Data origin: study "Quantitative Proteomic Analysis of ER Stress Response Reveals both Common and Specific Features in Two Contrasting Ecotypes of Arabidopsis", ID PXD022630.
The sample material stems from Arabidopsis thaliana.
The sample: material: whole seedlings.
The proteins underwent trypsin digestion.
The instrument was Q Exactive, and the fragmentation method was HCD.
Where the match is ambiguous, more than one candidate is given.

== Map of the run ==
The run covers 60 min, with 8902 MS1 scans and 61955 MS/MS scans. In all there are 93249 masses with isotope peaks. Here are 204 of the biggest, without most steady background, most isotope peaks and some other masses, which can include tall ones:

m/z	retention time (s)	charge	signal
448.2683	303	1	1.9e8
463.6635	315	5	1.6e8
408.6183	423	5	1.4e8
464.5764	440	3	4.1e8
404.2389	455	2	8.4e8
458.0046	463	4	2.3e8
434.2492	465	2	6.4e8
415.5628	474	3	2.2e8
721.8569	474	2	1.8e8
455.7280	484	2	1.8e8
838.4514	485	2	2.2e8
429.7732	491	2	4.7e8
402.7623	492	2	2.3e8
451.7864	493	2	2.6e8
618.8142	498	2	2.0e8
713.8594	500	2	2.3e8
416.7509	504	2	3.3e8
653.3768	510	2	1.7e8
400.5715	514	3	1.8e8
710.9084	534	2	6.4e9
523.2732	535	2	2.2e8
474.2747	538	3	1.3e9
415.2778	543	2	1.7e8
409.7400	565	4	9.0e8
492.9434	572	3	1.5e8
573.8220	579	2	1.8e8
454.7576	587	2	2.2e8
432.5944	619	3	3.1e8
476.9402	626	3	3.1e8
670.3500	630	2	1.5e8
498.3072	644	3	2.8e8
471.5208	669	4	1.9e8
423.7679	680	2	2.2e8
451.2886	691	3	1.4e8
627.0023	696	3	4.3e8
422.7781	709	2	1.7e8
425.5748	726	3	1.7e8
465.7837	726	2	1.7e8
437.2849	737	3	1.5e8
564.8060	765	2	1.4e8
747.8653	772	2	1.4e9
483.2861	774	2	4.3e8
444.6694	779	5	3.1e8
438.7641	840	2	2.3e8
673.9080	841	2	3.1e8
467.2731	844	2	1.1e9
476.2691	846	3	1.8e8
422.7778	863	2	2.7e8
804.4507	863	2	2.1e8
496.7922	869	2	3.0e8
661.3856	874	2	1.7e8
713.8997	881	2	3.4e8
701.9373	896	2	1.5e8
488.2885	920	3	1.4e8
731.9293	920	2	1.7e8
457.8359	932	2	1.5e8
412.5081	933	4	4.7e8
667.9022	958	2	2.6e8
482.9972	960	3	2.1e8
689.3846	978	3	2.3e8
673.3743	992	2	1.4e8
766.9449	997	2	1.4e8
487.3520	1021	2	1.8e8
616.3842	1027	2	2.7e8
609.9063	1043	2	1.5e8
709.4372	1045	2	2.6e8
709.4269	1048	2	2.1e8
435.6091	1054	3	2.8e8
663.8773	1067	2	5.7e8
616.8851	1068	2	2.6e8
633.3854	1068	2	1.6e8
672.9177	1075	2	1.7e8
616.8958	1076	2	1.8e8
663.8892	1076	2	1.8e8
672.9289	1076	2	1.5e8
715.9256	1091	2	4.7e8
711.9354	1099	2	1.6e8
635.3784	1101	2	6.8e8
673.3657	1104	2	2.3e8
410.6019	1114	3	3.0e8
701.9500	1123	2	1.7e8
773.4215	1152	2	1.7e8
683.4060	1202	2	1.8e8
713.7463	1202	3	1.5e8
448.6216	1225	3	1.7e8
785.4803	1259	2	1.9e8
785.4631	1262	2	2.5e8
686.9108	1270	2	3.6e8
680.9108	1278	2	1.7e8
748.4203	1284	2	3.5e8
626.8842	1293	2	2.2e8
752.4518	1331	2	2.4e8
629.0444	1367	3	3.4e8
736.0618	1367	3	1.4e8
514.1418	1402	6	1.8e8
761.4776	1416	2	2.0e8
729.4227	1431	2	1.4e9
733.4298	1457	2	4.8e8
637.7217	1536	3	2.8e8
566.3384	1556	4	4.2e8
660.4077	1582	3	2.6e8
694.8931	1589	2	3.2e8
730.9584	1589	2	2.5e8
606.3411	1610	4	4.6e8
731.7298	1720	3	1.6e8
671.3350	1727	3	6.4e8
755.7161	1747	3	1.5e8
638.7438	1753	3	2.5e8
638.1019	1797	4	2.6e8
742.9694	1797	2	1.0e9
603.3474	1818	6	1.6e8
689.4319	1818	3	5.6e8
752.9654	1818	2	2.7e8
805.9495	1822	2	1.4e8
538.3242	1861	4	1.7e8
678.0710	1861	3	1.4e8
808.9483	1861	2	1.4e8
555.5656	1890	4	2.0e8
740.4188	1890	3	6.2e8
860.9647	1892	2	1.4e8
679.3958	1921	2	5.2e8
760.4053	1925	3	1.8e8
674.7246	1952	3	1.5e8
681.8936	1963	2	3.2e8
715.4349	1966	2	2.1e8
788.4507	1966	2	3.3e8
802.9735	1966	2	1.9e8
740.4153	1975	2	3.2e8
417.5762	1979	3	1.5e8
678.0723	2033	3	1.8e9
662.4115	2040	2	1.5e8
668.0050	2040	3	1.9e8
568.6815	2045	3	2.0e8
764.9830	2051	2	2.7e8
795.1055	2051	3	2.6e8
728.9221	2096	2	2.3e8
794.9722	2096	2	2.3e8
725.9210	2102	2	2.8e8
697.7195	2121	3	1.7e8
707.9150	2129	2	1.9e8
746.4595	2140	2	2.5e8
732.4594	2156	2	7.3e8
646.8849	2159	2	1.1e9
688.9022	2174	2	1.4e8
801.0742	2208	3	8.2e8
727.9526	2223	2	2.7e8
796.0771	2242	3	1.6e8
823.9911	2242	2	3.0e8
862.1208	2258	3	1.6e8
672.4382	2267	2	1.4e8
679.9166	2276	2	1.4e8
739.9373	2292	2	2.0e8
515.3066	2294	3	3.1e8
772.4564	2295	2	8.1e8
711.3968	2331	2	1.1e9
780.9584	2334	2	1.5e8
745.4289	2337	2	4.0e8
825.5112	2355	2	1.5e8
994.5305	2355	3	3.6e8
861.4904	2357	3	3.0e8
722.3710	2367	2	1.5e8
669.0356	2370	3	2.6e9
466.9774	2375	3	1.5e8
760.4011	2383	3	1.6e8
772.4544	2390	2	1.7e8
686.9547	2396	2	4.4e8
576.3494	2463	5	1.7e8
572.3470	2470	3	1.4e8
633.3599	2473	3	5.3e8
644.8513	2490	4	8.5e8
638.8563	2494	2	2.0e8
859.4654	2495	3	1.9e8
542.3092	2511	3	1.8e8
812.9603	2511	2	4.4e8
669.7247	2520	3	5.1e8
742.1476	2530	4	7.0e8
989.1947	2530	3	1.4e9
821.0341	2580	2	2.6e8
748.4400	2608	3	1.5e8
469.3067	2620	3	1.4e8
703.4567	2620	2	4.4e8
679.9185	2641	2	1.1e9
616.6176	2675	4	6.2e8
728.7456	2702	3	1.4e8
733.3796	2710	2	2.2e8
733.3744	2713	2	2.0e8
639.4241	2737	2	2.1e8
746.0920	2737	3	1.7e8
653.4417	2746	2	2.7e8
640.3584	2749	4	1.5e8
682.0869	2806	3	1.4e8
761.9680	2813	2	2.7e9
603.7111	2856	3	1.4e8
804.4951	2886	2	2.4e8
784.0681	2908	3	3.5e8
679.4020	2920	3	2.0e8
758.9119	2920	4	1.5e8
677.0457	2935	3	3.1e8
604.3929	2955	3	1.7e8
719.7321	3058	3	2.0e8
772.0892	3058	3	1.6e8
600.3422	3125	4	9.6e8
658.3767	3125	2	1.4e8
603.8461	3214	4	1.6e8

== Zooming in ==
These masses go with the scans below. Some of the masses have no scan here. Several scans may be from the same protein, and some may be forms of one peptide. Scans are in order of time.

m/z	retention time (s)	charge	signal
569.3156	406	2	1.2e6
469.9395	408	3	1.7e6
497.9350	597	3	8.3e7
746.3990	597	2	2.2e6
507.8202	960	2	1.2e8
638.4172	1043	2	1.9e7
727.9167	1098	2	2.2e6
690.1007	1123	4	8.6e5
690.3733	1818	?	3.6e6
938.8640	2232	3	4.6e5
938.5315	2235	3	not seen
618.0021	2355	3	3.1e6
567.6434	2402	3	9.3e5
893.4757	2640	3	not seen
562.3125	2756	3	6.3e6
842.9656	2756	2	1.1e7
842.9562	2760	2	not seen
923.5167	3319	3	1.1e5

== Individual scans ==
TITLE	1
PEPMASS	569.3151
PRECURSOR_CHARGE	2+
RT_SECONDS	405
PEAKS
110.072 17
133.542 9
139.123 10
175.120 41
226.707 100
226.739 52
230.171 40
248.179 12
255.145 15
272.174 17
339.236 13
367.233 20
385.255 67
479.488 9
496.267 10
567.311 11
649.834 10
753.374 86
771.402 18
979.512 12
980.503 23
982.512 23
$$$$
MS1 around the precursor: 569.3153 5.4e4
Peak labels:
ion	m/z
y1 +R	175.120
y2 +P	272.174
y3 +L	385.255
y7	771.402
b1 +(tmt)-H	367.233
b2 +E	496.267
b3 +A	567.311
b5 +AD	753.374
y2-NH3	255.145
a1	339.236
imm H	110.072
intact tag	230.171
Peptide matches: {"(tmt)-HEAADLPR": "strong, 90%"}

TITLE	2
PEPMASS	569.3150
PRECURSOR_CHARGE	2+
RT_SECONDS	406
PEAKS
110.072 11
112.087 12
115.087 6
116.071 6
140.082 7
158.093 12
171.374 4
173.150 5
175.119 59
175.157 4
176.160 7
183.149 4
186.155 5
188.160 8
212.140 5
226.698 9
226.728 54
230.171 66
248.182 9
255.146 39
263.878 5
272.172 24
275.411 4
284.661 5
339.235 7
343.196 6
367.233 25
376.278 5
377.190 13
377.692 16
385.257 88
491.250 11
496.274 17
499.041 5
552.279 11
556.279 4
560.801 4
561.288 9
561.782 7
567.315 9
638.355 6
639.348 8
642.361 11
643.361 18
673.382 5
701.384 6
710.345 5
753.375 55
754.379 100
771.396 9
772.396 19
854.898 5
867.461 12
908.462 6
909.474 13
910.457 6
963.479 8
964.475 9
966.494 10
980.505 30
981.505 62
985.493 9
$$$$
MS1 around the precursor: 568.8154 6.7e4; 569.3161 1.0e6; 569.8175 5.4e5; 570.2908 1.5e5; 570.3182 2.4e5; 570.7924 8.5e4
The same precursor as scan 1 and at about the same time. The peaks in common include scan 1's b1, b2, b3, b5, y1, y2, y3 and y7.
Peak labels:
ion	m/z
y1 +R	175.119
y2 +P	272.172
y3 +L	385.257
y6 +AAD	642.361
y7 +E	771.396
b1 +(tmt)-H	367.233
b2 +E	496.274
b3 +A	567.315
b4 +A	638.355
b5 +D	753.375
b5++	377.190
y1-NH3	158.093
y2-NH3	255.146
y7-NH3	754.379
y7-NH3++	377.692
a1	339.235
p-NH3++	560.801
imm H	110.072
imm R-NH3	112.087
intact tag	230.171
Peptide matches: {"(tmt)-HEAADLPR": "strong, 90%"}

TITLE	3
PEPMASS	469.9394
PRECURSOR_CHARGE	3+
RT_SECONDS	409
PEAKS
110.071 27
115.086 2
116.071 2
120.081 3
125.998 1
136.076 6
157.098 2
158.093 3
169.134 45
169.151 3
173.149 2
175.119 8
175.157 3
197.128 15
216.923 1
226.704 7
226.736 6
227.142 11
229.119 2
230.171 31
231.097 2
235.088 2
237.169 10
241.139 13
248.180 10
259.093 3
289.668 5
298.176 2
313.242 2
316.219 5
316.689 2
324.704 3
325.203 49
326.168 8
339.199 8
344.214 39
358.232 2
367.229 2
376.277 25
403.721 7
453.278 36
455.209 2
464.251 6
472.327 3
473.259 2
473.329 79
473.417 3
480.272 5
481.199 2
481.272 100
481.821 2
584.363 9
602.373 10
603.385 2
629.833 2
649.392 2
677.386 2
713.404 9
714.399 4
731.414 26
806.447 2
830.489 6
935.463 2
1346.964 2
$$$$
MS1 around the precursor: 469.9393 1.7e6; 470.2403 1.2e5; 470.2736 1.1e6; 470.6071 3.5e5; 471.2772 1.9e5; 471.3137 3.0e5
Peak labels:
ion	m/z
y1 +K(tmt)	376.277
y2 +P	473.329
y2++	237.169
y3 +E	602.373
y4 +E	731.414
y5 +V	830.489
b1 +(tmt)-N	344.214
b2 +H	481.272
b2++	241.139
b3++ +P	289.668
b4 +V	677.386
b4++	339.199
b5 +E	806.447
b5++	403.721
b6 +E	935.463
y3-H2O	584.363
y4-H2O	713.404
y4-NH3	714.399
a1	316.219
a2	453.278
a4	649.392
int(PV-CO)	169.134
int(PV)	197.128
int(VE)	229.119
int(EE-CO)	231.097
int(EE)	259.093
int(PVE)	326.168
int(PVEE)	455.209
imm H	110.071
intact tag	230.171
y3 M+1	603.385
Peptide matches: {"(tmt)-NHPVEEPK(tmt)": "strong, 90%"}

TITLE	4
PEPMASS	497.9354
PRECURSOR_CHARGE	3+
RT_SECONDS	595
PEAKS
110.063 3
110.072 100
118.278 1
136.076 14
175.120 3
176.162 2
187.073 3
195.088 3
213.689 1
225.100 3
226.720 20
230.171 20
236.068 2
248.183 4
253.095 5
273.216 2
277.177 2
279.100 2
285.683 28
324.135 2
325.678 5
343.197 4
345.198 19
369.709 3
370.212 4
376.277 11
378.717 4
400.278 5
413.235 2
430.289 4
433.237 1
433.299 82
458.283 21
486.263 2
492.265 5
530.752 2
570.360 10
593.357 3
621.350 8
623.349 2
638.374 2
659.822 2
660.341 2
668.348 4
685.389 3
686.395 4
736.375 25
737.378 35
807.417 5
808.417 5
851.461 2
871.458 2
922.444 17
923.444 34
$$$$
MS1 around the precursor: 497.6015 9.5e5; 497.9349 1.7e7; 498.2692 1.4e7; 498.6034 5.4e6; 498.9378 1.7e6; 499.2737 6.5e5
Peak labels:
ion	m/z
y1 +K(tmt)	376.277
y2 +G	433.299
y3 +H	570.360
y3++	285.683
y4 +D	685.389
y4++	343.197
y5++ +A	378.717
y6 +D	871.458
b1 +(tmt)-D	345.198
b2 +L	458.283
b3 +Y	621.350
b4 +D	736.375
b5 +A	807.417
b6 +D	922.444
y5-H2O++	369.709
a2	430.289
a3	593.357
p-NH3+++	492.265
int(DA)	187.073
int(HG)	195.088
int(DH-CO)	225.100
int(DH)	253.095
int(YD)	279.100
int(ADH)	324.135
imm H	110.072
imm Y	136.076
intact tag	230.171
b5 M+1	808.417
Peptide matches: {"(tmt)-DLYDADHGK(tmt)": "very strong, 99%"}

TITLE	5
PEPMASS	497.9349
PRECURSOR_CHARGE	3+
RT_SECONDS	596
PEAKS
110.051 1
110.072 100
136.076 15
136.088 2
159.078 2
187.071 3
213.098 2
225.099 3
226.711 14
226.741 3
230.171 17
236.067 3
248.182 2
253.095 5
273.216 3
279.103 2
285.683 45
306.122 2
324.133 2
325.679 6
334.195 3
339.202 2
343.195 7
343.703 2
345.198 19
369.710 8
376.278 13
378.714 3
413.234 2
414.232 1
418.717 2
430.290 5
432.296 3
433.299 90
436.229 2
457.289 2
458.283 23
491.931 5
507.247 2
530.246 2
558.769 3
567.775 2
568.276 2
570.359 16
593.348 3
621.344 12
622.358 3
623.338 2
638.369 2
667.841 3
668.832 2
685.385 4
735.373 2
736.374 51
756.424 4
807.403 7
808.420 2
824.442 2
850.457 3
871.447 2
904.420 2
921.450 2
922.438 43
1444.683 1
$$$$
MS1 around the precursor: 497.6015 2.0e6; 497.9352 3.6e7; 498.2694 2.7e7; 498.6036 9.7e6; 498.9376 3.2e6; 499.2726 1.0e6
Same precursor as scan 4 and at about the same time. Recurring here: that scan's y1, y2, y3, y3++, y4, y4++, y5++ and y6.
Peak labels:
ion	m/z
y1 +K(tmt)	376.278
y2 +G	433.299
y3 +H	570.359
y3++	285.683
y4 +D	685.385
y4++	343.195
y5 +A	756.424
y5++	378.714
y6 +D	871.447
y6++	436.229
b1 +(tmt)-D	345.198
b2 +L	458.283
b3 +Y	621.344
b4 +D	736.374
b5 +A	807.403
b6 +D	922.438
b7++ +H	530.246
b8++ +G	558.769
y4-H2O++	334.195
y5-H2O++	369.710
b6-H2O	904.420
a2	430.290
a3	593.348
p-H2O+++	491.931
int(DA-CO)	159.078
int(DA)	187.071
int(DH-CO)	225.099
int(DH)	253.095
int(YD)	279.103
int(ADH)	324.133
imm H	110.072
imm Y	136.076
intact tag	230.171
y4++ M+1	343.703
b3 M+1	622.358
Peptide matches: {"(tmt)-DLYDADHGK(tmt)": "strong, 90%"}

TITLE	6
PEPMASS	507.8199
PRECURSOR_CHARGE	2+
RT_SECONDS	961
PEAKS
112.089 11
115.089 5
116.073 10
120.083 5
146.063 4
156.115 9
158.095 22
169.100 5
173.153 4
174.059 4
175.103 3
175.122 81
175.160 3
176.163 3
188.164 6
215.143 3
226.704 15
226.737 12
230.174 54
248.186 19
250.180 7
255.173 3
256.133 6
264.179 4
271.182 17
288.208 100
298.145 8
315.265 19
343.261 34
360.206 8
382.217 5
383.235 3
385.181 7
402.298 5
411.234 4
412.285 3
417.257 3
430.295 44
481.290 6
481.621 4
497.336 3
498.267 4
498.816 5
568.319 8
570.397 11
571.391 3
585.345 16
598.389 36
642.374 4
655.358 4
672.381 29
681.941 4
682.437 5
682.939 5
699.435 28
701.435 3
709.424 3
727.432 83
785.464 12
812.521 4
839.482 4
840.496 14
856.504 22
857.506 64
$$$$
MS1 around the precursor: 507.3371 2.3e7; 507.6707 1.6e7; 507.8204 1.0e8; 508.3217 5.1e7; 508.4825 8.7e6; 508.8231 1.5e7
Peak labels:
ion	m/z
y1 +R	175.122
y2 +L	288.208
y3 +E	417.257
y5 +PA	585.345
y6 +S	672.381
b1 +(tmt)-L	343.261
b2 +S	430.295
b4 +PA	598.389
b5 +E	727.432
y1-NH3	158.095
y2-NH3	271.182
y5-NH3	568.319
y6-NH3	655.358
b2-H2O	412.285
b5-H2O	709.424
a1	315.265
a2	402.298
a4	570.397
a5	699.435
p-H2O++	498.816
int(PA)	169.100
int(SPA)	256.133
int(PAE)	298.145
int(SPAE)	385.181
int(PAEL)	411.234
imm R-NH3	112.089
intact tag	230.174
a4 M+1	571.391
Peptide matches: {"(tmt)-LSPAELR": "very strong, 98%"}

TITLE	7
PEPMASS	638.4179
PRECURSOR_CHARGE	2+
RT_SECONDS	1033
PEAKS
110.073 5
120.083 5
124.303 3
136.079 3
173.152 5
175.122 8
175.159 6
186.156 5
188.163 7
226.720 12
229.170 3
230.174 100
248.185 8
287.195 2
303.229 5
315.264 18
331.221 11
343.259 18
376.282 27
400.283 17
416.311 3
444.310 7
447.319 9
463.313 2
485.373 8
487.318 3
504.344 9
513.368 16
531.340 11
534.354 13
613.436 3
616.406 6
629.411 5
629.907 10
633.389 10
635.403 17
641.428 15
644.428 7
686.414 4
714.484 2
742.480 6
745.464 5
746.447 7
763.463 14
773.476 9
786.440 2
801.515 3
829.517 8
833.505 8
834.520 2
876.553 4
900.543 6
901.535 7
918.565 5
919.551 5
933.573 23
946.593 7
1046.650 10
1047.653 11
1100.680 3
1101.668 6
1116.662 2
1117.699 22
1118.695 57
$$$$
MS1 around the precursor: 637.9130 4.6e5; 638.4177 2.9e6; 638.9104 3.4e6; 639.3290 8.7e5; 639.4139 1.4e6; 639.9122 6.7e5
Peak labels:
ion	m/z
y1 +K(tmt)	376.282
y2 +A	447.319
y3 +S	534.354
y4 +T	635.403
y5 +Q	763.463
y6 +L	876.553
y7 +G	933.573
b1 +(tmt)-L	343.259
b2 +G	400.283
b3 +L	513.368
b4 +Q	641.428
b5 +T	742.480
b6 +S	829.517
b7 +A	900.543
a1	315.264
a3	485.373
a4	613.436
a5	714.484
a6	801.515
p-H2O++	629.411
p-NH3++	629.907
intact tag	230.174
Peptide matches: {"(tmt)-LGLQTSAK(tmt)": "very strong, 99%"}

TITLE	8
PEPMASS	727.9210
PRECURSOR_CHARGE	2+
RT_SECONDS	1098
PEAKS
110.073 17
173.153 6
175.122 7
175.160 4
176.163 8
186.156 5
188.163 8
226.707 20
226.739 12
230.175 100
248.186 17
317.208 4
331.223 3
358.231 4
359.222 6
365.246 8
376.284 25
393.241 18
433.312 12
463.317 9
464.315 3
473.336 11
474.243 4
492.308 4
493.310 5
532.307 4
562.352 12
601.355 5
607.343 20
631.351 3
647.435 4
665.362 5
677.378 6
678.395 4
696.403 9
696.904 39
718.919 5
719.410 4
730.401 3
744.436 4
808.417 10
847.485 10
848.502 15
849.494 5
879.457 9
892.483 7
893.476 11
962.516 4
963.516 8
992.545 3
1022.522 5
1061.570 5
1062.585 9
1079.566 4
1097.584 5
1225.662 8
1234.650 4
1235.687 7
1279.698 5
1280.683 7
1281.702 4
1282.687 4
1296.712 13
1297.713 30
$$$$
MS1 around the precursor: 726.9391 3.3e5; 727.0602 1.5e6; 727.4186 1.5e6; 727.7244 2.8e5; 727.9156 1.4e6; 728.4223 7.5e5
Peak labels:
ion	m/z
y1 +K(tmt)	376.284
y2 +S	463.317
y4 +AI	647.435
b1 +(tmt)-S	317.208
b4 +GGT	532.307
b6 +FE	808.417
b7 +A	879.457
b8 +I	992.545
b9 +S	1079.566
b9-H2O	1061.570
p-H2O++	718.919
p-NH3++	719.410
intact tag	230.175
y2 M+1	464.315
Peptide matches: {"(tmt)-SGGTFEAISK(tmt)": "strong, 90%"}

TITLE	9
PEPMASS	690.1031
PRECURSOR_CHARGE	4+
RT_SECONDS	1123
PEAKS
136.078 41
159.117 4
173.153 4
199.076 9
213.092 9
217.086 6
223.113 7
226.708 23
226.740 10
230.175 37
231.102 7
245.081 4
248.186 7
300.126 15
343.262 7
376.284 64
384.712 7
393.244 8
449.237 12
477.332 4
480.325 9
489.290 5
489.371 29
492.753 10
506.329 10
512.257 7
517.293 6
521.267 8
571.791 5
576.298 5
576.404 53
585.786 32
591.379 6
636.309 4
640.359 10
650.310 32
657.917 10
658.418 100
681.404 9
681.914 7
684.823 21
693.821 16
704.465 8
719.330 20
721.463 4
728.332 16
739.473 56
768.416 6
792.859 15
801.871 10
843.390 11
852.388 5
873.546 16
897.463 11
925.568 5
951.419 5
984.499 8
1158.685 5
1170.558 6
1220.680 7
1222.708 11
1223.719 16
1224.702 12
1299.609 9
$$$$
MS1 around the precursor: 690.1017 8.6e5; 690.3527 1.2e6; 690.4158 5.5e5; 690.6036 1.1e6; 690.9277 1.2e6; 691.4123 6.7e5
Peak labels:
ion	m/z
y1 +K(tmt)	376.284
y2 +L	489.371
y3 +S	576.404
y4 +Y	739.473
y6 +SV	925.568
b1 +(tmt)-L	343.262
b2 +H	480.325
b3 +C(cam)	640.359
b4 +Q	768.416
b4++	384.712
b5 +E	897.463
b5++	449.237
b6 +S	984.499
b6++	492.753
b7++ +G	521.267
b8 +E	1170.558
b8++	585.786
b9 +E	1299.609
b9++	650.310
b10++ +S	693.821
b12++ +SE	801.871
b13++ +T	852.388
y4-H2O	721.463
b7-H2O++	512.257
b10-H2O++	684.823
b11-H2O++	728.332
b12-H2O++	792.859
b13-H2O++	843.390
b15-H2O++	951.419
int(ES-H2O)	199.076
int(ET-H2O)	213.092
int(ES)	217.086
int(ET)	231.102
imm Y	136.078
intact tag	230.175
Peptide matches: {"(tmt)-LHC(cam)QESGEESSETESVYSLK(tmt)": "very strong, 99%"}

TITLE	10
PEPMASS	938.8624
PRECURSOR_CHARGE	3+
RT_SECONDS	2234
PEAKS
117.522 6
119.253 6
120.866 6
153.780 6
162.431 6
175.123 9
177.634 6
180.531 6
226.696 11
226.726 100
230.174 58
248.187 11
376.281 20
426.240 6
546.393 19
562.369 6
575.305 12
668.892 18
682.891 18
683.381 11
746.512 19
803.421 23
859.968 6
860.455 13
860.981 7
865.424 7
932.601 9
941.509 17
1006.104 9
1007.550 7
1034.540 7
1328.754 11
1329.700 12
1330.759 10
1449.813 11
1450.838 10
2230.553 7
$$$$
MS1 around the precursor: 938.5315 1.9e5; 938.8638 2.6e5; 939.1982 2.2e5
Peak labels:
ion	m/z
y1 +K(tmt)	376.281
y3 +GI	546.393
y5 +TV	746.512
y6 +W	932.601
y10	1449.813
y13++ +GFK(tmt)	1006.104
b3 +(tmt)-ESE	575.305
b5 +ID	803.421
b6 +G	860.455
b8++ +FK(tmt)	682.891
b11++ +PQE	859.968
b12++ +Y	941.509
b13++ +W	1034.540
int(GFK(tmt))	562.369
intact tag	230.174
b8++ M+1	683.381
y10 M+1	1450.838
Peptide matches: {"(tmt)-ESEIDGFK(tmt)PQEYWTVGIK(tmt) as its M+1 isotope": "strong, 90%"}

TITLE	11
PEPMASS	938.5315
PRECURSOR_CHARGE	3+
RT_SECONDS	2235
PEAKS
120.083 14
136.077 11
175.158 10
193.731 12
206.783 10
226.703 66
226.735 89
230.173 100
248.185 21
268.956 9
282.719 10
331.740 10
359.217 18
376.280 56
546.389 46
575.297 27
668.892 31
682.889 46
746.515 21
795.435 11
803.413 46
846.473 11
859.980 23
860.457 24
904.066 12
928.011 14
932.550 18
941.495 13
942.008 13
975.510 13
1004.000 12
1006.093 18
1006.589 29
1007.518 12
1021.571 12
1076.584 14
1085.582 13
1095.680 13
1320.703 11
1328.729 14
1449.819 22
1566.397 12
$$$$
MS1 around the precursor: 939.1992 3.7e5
Peak labels:
ion	m/z
y1 +K(tmt)	376.280
y3 +GI	546.389
y5 +TV	746.515
y7 +YW	1095.680
y10 +PQE	1449.819
y11++ +K(tmt)	904.066
y13++ +GF	1006.093
b1 +(tmt)-E	359.217
b3 +SE	575.297
b5 +ID	803.413
b6 +G	860.457
b7 +F	1007.518
b8++ +K(tmt)	682.889
b10++ +PQ	795.435
b11++ +E	859.980
b12++ +Y	941.495
b14-NH3++	1076.584
p-H2O+++	932.550
imm F	120.083
imm Y	136.077
intact tag	230.173
b12++ M+1	942.008
y13++ M+1	1006.589
Peptide matches: {"(tmt)-ESEIDGFK(tmt)PQEYWTVGIK(tmt)": "very strong, 99%"}

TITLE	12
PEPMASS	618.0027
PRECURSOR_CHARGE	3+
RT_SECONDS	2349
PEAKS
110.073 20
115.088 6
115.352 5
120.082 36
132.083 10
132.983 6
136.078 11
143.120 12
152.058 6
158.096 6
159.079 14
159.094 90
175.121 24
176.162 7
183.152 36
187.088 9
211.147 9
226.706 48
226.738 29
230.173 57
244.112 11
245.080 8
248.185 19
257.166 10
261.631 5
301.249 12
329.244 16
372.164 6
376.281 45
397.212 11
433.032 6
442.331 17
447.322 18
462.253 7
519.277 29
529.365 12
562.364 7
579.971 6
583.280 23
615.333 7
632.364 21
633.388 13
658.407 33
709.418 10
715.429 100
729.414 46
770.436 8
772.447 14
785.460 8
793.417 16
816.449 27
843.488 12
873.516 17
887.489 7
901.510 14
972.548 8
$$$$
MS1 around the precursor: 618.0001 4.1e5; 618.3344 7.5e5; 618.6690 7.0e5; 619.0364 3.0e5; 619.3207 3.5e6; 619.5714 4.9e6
Peak labels:
ion	m/z
y1 +R	175.121
y5	583.280
y7 +PL	793.417
y7++	397.212
b1 +(tmt)-V	329.244
b2 +L	442.331
b3 +S	529.365
b4 +E	658.407
b5 +G	715.429
b6 +W	901.510
b7 +A	972.548
y1-NH3	158.096
y4-CH4SO	462.253
y5-CH4SO	519.277
y6-CH4SO	632.364
y7-CH4SO	729.414
y8-CH4SO	816.449
y9-CH4SO	887.489
a1	301.249
a6	873.516
imm F	120.082
imm W	159.094
intact tag	230.173
Peptide matches: {"(tmt)-VLSEGWASPLGGFM(ox)R": "very strong, 99%"}

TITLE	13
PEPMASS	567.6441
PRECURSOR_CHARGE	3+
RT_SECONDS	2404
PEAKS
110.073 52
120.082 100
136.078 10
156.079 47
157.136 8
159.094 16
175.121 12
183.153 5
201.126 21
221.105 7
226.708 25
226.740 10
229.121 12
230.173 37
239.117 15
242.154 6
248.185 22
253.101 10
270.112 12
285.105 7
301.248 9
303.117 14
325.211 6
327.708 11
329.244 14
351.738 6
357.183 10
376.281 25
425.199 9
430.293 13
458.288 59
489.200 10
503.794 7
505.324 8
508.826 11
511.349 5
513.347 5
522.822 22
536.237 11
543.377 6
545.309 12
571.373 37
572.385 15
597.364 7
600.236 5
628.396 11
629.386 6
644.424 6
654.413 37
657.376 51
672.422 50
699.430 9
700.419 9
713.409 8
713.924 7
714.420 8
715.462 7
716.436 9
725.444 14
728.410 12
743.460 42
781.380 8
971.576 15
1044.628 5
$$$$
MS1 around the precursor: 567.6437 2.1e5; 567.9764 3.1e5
Peak labels:
ion	m/z
y1 +H	156.079
y2 +M(ox)	303.117
y3 +W	489.200
b1 +(tmt)-V	329.244
b2 +E	458.288
b3 +L	571.373
b4 +T	672.422
b5 +A	743.460
b7 +ID	971.576
y2-CH4SO	239.117
y2-H2O	285.105
y3-CH4SO	425.199
y4-NH3	600.236
y6-CH4SO	781.380
b4-H2O	654.413
b5-H2O	725.444
a1	301.248
a2	430.293
a3	543.377
a4	644.424
a5	715.462
int(ID-CO)	201.126
int(ID)	229.121
int(LQ)	242.154
int(DLQ)	357.183
imm H	110.073
imm W	159.094
intact tag	230.173
b3 M+1	572.385
Peptide matches: {"(tmt)-VELTAIDLQWM(ox)H": "very strong, 99%"}

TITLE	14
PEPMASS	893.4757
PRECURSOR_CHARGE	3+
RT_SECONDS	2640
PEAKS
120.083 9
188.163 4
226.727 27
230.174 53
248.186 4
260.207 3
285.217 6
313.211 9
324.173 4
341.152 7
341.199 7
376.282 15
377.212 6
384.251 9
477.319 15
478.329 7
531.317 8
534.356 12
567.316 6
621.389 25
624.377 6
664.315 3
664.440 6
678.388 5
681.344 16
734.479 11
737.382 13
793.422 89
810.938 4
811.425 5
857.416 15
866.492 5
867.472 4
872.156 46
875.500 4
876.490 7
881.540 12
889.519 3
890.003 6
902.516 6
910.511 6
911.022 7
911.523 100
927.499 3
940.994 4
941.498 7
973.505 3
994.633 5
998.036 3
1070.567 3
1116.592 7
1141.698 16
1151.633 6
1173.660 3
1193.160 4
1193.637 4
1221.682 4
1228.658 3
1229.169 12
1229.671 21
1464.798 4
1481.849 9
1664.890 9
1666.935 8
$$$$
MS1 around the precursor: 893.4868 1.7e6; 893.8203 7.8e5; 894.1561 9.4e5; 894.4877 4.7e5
Peak labels:
ion	m/z
y1 +K(tmt)	376.282
y3 +GT	534.356
y4 +S	621.389
y5 +I	734.479
y6 +F	881.540
y7 +L	994.633
y8 +F	1141.698
y11 +PQD	1481.849
y14++ +PSR	911.523
y18++	1151.633
b1 +(tmt)-M(ox)	377.212
b5	857.416
y11-NH3	1464.798
y14-H2O++	902.516
b2-CH4SO	384.251
b3-CH4SO	531.317
b4-CH4SO	678.388
b5-CH4SO	793.422
a3	567.316
p-CH4SO+++	872.156
int(PQD)	341.152
int(PSR)	341.199
int(PSRPQD)	681.344
imm F	120.083
intact tag	230.174
Peptide matches: {"(tmt)-M(ox)AFFDPSRPQDFLFISGTK(tmt)": "strong, 90%"}

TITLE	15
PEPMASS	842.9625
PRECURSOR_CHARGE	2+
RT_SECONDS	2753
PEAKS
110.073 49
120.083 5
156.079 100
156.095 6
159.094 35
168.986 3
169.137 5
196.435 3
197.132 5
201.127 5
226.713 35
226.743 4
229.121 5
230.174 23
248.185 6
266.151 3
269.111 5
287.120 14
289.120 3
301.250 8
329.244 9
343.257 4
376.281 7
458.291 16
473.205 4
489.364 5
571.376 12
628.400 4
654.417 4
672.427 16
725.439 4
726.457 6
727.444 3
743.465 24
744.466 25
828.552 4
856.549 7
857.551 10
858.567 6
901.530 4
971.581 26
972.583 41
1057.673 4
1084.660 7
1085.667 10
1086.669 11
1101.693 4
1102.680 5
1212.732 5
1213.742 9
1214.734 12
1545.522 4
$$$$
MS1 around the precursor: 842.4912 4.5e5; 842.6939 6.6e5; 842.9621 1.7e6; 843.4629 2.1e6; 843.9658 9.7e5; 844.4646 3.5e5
Relative to scan 13, the neutral mass is about 16.00 Da lighter. Recurring here: that scan's b1, b2, b3, b4, b5, b7 and y1. Shifted by that mass: that scan's y2 to 287.120, y3 to 473.205.
Peak labels:
ion	m/z
y1 +H	156.079
y2 +M	287.120
y3 +W	473.205
b1 +(tmt)-V	329.244
b2 +E	458.291
b3 +L	571.376
b4 +T	672.427
b5 +A	743.465
b6 +I	856.549
b7 +D	971.581
b8 +L	1084.660
b9 +Q	1212.732
y2-H2O	269.111
b4-H2O	654.417
a1	301.250
a6	828.552
int(ID-CO)	201.127
int(ID)	229.121
imm H	110.073
imm W	159.094
intact tag	230.174
b8 M+1	1085.667
b8 M+2	1086.669
Peptide matches: {"(tmt)-VELTAIDLQWMH": "very strong, 99%"}

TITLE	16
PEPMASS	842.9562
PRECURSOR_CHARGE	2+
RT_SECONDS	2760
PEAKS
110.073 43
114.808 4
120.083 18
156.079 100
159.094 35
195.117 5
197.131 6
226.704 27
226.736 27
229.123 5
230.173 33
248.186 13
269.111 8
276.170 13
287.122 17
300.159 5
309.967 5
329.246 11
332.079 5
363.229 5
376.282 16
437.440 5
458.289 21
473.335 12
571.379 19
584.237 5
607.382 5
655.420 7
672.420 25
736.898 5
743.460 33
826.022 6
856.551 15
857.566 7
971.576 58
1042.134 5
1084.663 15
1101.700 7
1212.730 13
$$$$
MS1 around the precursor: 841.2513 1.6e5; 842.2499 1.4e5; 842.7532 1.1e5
Same precursor as scan 15 and at about the same time. The peaks in common include that scan's b4, b5, b6, b7, b8, b9, y1 and y2.
Peak labels:
ion	m/z
y1 +H	156.079
y2 +M	287.122
b1 +(tmt)-V	329.246
b2 +E	458.289
b3 +L	571.379
b4 +T	672.420
b5 +A	743.460
b6 +I	856.551
b7 +D	971.576
b8 +L	1084.663
b9 +Q	1212.730
y2-H2O	269.111
y4-NH3	584.237
int(ID)	229.123
int(AID)	300.159
imm H	110.073
imm W	159.094
intact tag	230.173
b6 M+1	857.566
Peptide matches: {"(tmt)-VELTAIDLQWMH": "very strong, 99%"}

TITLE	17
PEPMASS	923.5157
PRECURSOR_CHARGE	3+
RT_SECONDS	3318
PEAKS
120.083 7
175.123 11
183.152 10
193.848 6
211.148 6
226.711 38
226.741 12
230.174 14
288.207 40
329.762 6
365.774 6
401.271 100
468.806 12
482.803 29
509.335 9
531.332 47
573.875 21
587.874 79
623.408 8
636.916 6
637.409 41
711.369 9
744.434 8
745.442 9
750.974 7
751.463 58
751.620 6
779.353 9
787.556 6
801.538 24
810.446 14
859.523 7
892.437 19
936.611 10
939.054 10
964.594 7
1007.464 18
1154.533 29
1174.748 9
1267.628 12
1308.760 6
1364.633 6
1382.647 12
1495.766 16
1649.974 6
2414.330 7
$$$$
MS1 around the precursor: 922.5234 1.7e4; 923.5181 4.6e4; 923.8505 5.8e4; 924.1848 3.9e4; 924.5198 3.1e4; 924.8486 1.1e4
Peak labels:
ion	m/z
y1 +R	175.123
y2 +L	288.207
y6	779.353
y7 +L	892.437
y8 +D	1007.464
y9 +F	1154.533
y10 +I	1267.628
y11 +D	1382.647
b3 +(tmt)-K(tmt)VD	801.538
b3++	401.271
b4 +Y	964.594
b4++	482.803
b5++ +P	531.332
b6 +L	1174.748
b6++	587.874
b7++ +V	637.409
b9++ +LD	751.463
b12++ +IFD	939.054
y11-H2O	1364.633
a4	936.611
int(PL-CO)	183.152
int(PL)	211.148
imm F	120.083
intact tag	230.174
Peptide matches: {"(tmt)-K(tmt)VDYPLVLDIFDLC(cam)SEDLR": "very strong, 99%"}

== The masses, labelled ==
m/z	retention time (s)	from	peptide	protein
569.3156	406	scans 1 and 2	(tmt)-HEAADLPR	APS1 (or a close relative)
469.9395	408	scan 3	(tmt)-NHPVEEPK(tmt)	DNA topoisomerase (F4JRX3)
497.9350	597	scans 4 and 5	(tmt)-DLYDADHGK(tmt)	APS1 (or a close relative)
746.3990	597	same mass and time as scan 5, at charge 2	(tmt)-DLYDADHGK(tmt)	APS1 (or a close relative)
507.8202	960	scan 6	(tmt)-LSPAELR	APS1
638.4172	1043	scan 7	(tmt)-LGLQTSAK(tmt)	UBP6
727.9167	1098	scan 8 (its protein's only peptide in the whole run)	(tmt)-SGGTFEAISK(tmt)	Uncharacterized protein T21H19_130 (Q9LF07) (rests on one peptide)
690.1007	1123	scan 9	(tmt)-LHC(cam)QESGEESSETESVYSLK(tmt)	UBP6
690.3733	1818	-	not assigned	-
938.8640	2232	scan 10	(tmt)-ESEIDGFK(tmt)PQEYWTVGIK(tmt) as its M+1 isotope	DNA topoisomerase (F4JRX3)
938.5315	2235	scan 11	(tmt)-ESEIDGFK(tmt)PQEYWTVGIK(tmt)	DNA topoisomerase (F4JRX3)
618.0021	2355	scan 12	(tmt)-VLSEGWASPLGGFM(ox)R	APS1
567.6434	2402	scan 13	(tmt)-VELTAIDLQWM(ox)H	APS1
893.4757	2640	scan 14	(tmt)-M(ox)AFFDPSRPQDFLFISGTK(tmt)	APS1
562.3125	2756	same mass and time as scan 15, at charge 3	(tmt)-VELTAIDLQWMH	APS1
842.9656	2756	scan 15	(tmt)-VELTAIDLQWMH	APS1
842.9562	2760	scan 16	(tmt)-VELTAIDLQWMH	APS1
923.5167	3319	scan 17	(tmt)-K(tmt)VDYPLVLDIFDLC(cam)SEDLR	UBP6

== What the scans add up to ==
- Scans 1, 2, 4, 5, 6, 12, 13, 14, 15 and 16: 6 peptides of ATP sulfurylase 1, chloroplastic (APS1, Q9LIK9). These scans cover residues 73-107, 226-232, 363-371 and 400-418 of its 463 residues. 2 of the peptides could also come from a close relative.
- Scans 3, 10 and 11: 2 peptides of DNA topoisomerase (At4g31210, F4JRX3). These scans cover residues 414-421 and 655-672 of its 1284 residues.
- Scans 7, 9 and 17: 3 peptides of Ubiquitin carboxyl-terminal hydrolase 6 (UBP6, Q949Y0). These scans cover residues 237-256, 326-344 and 362-369 of its 482 residues.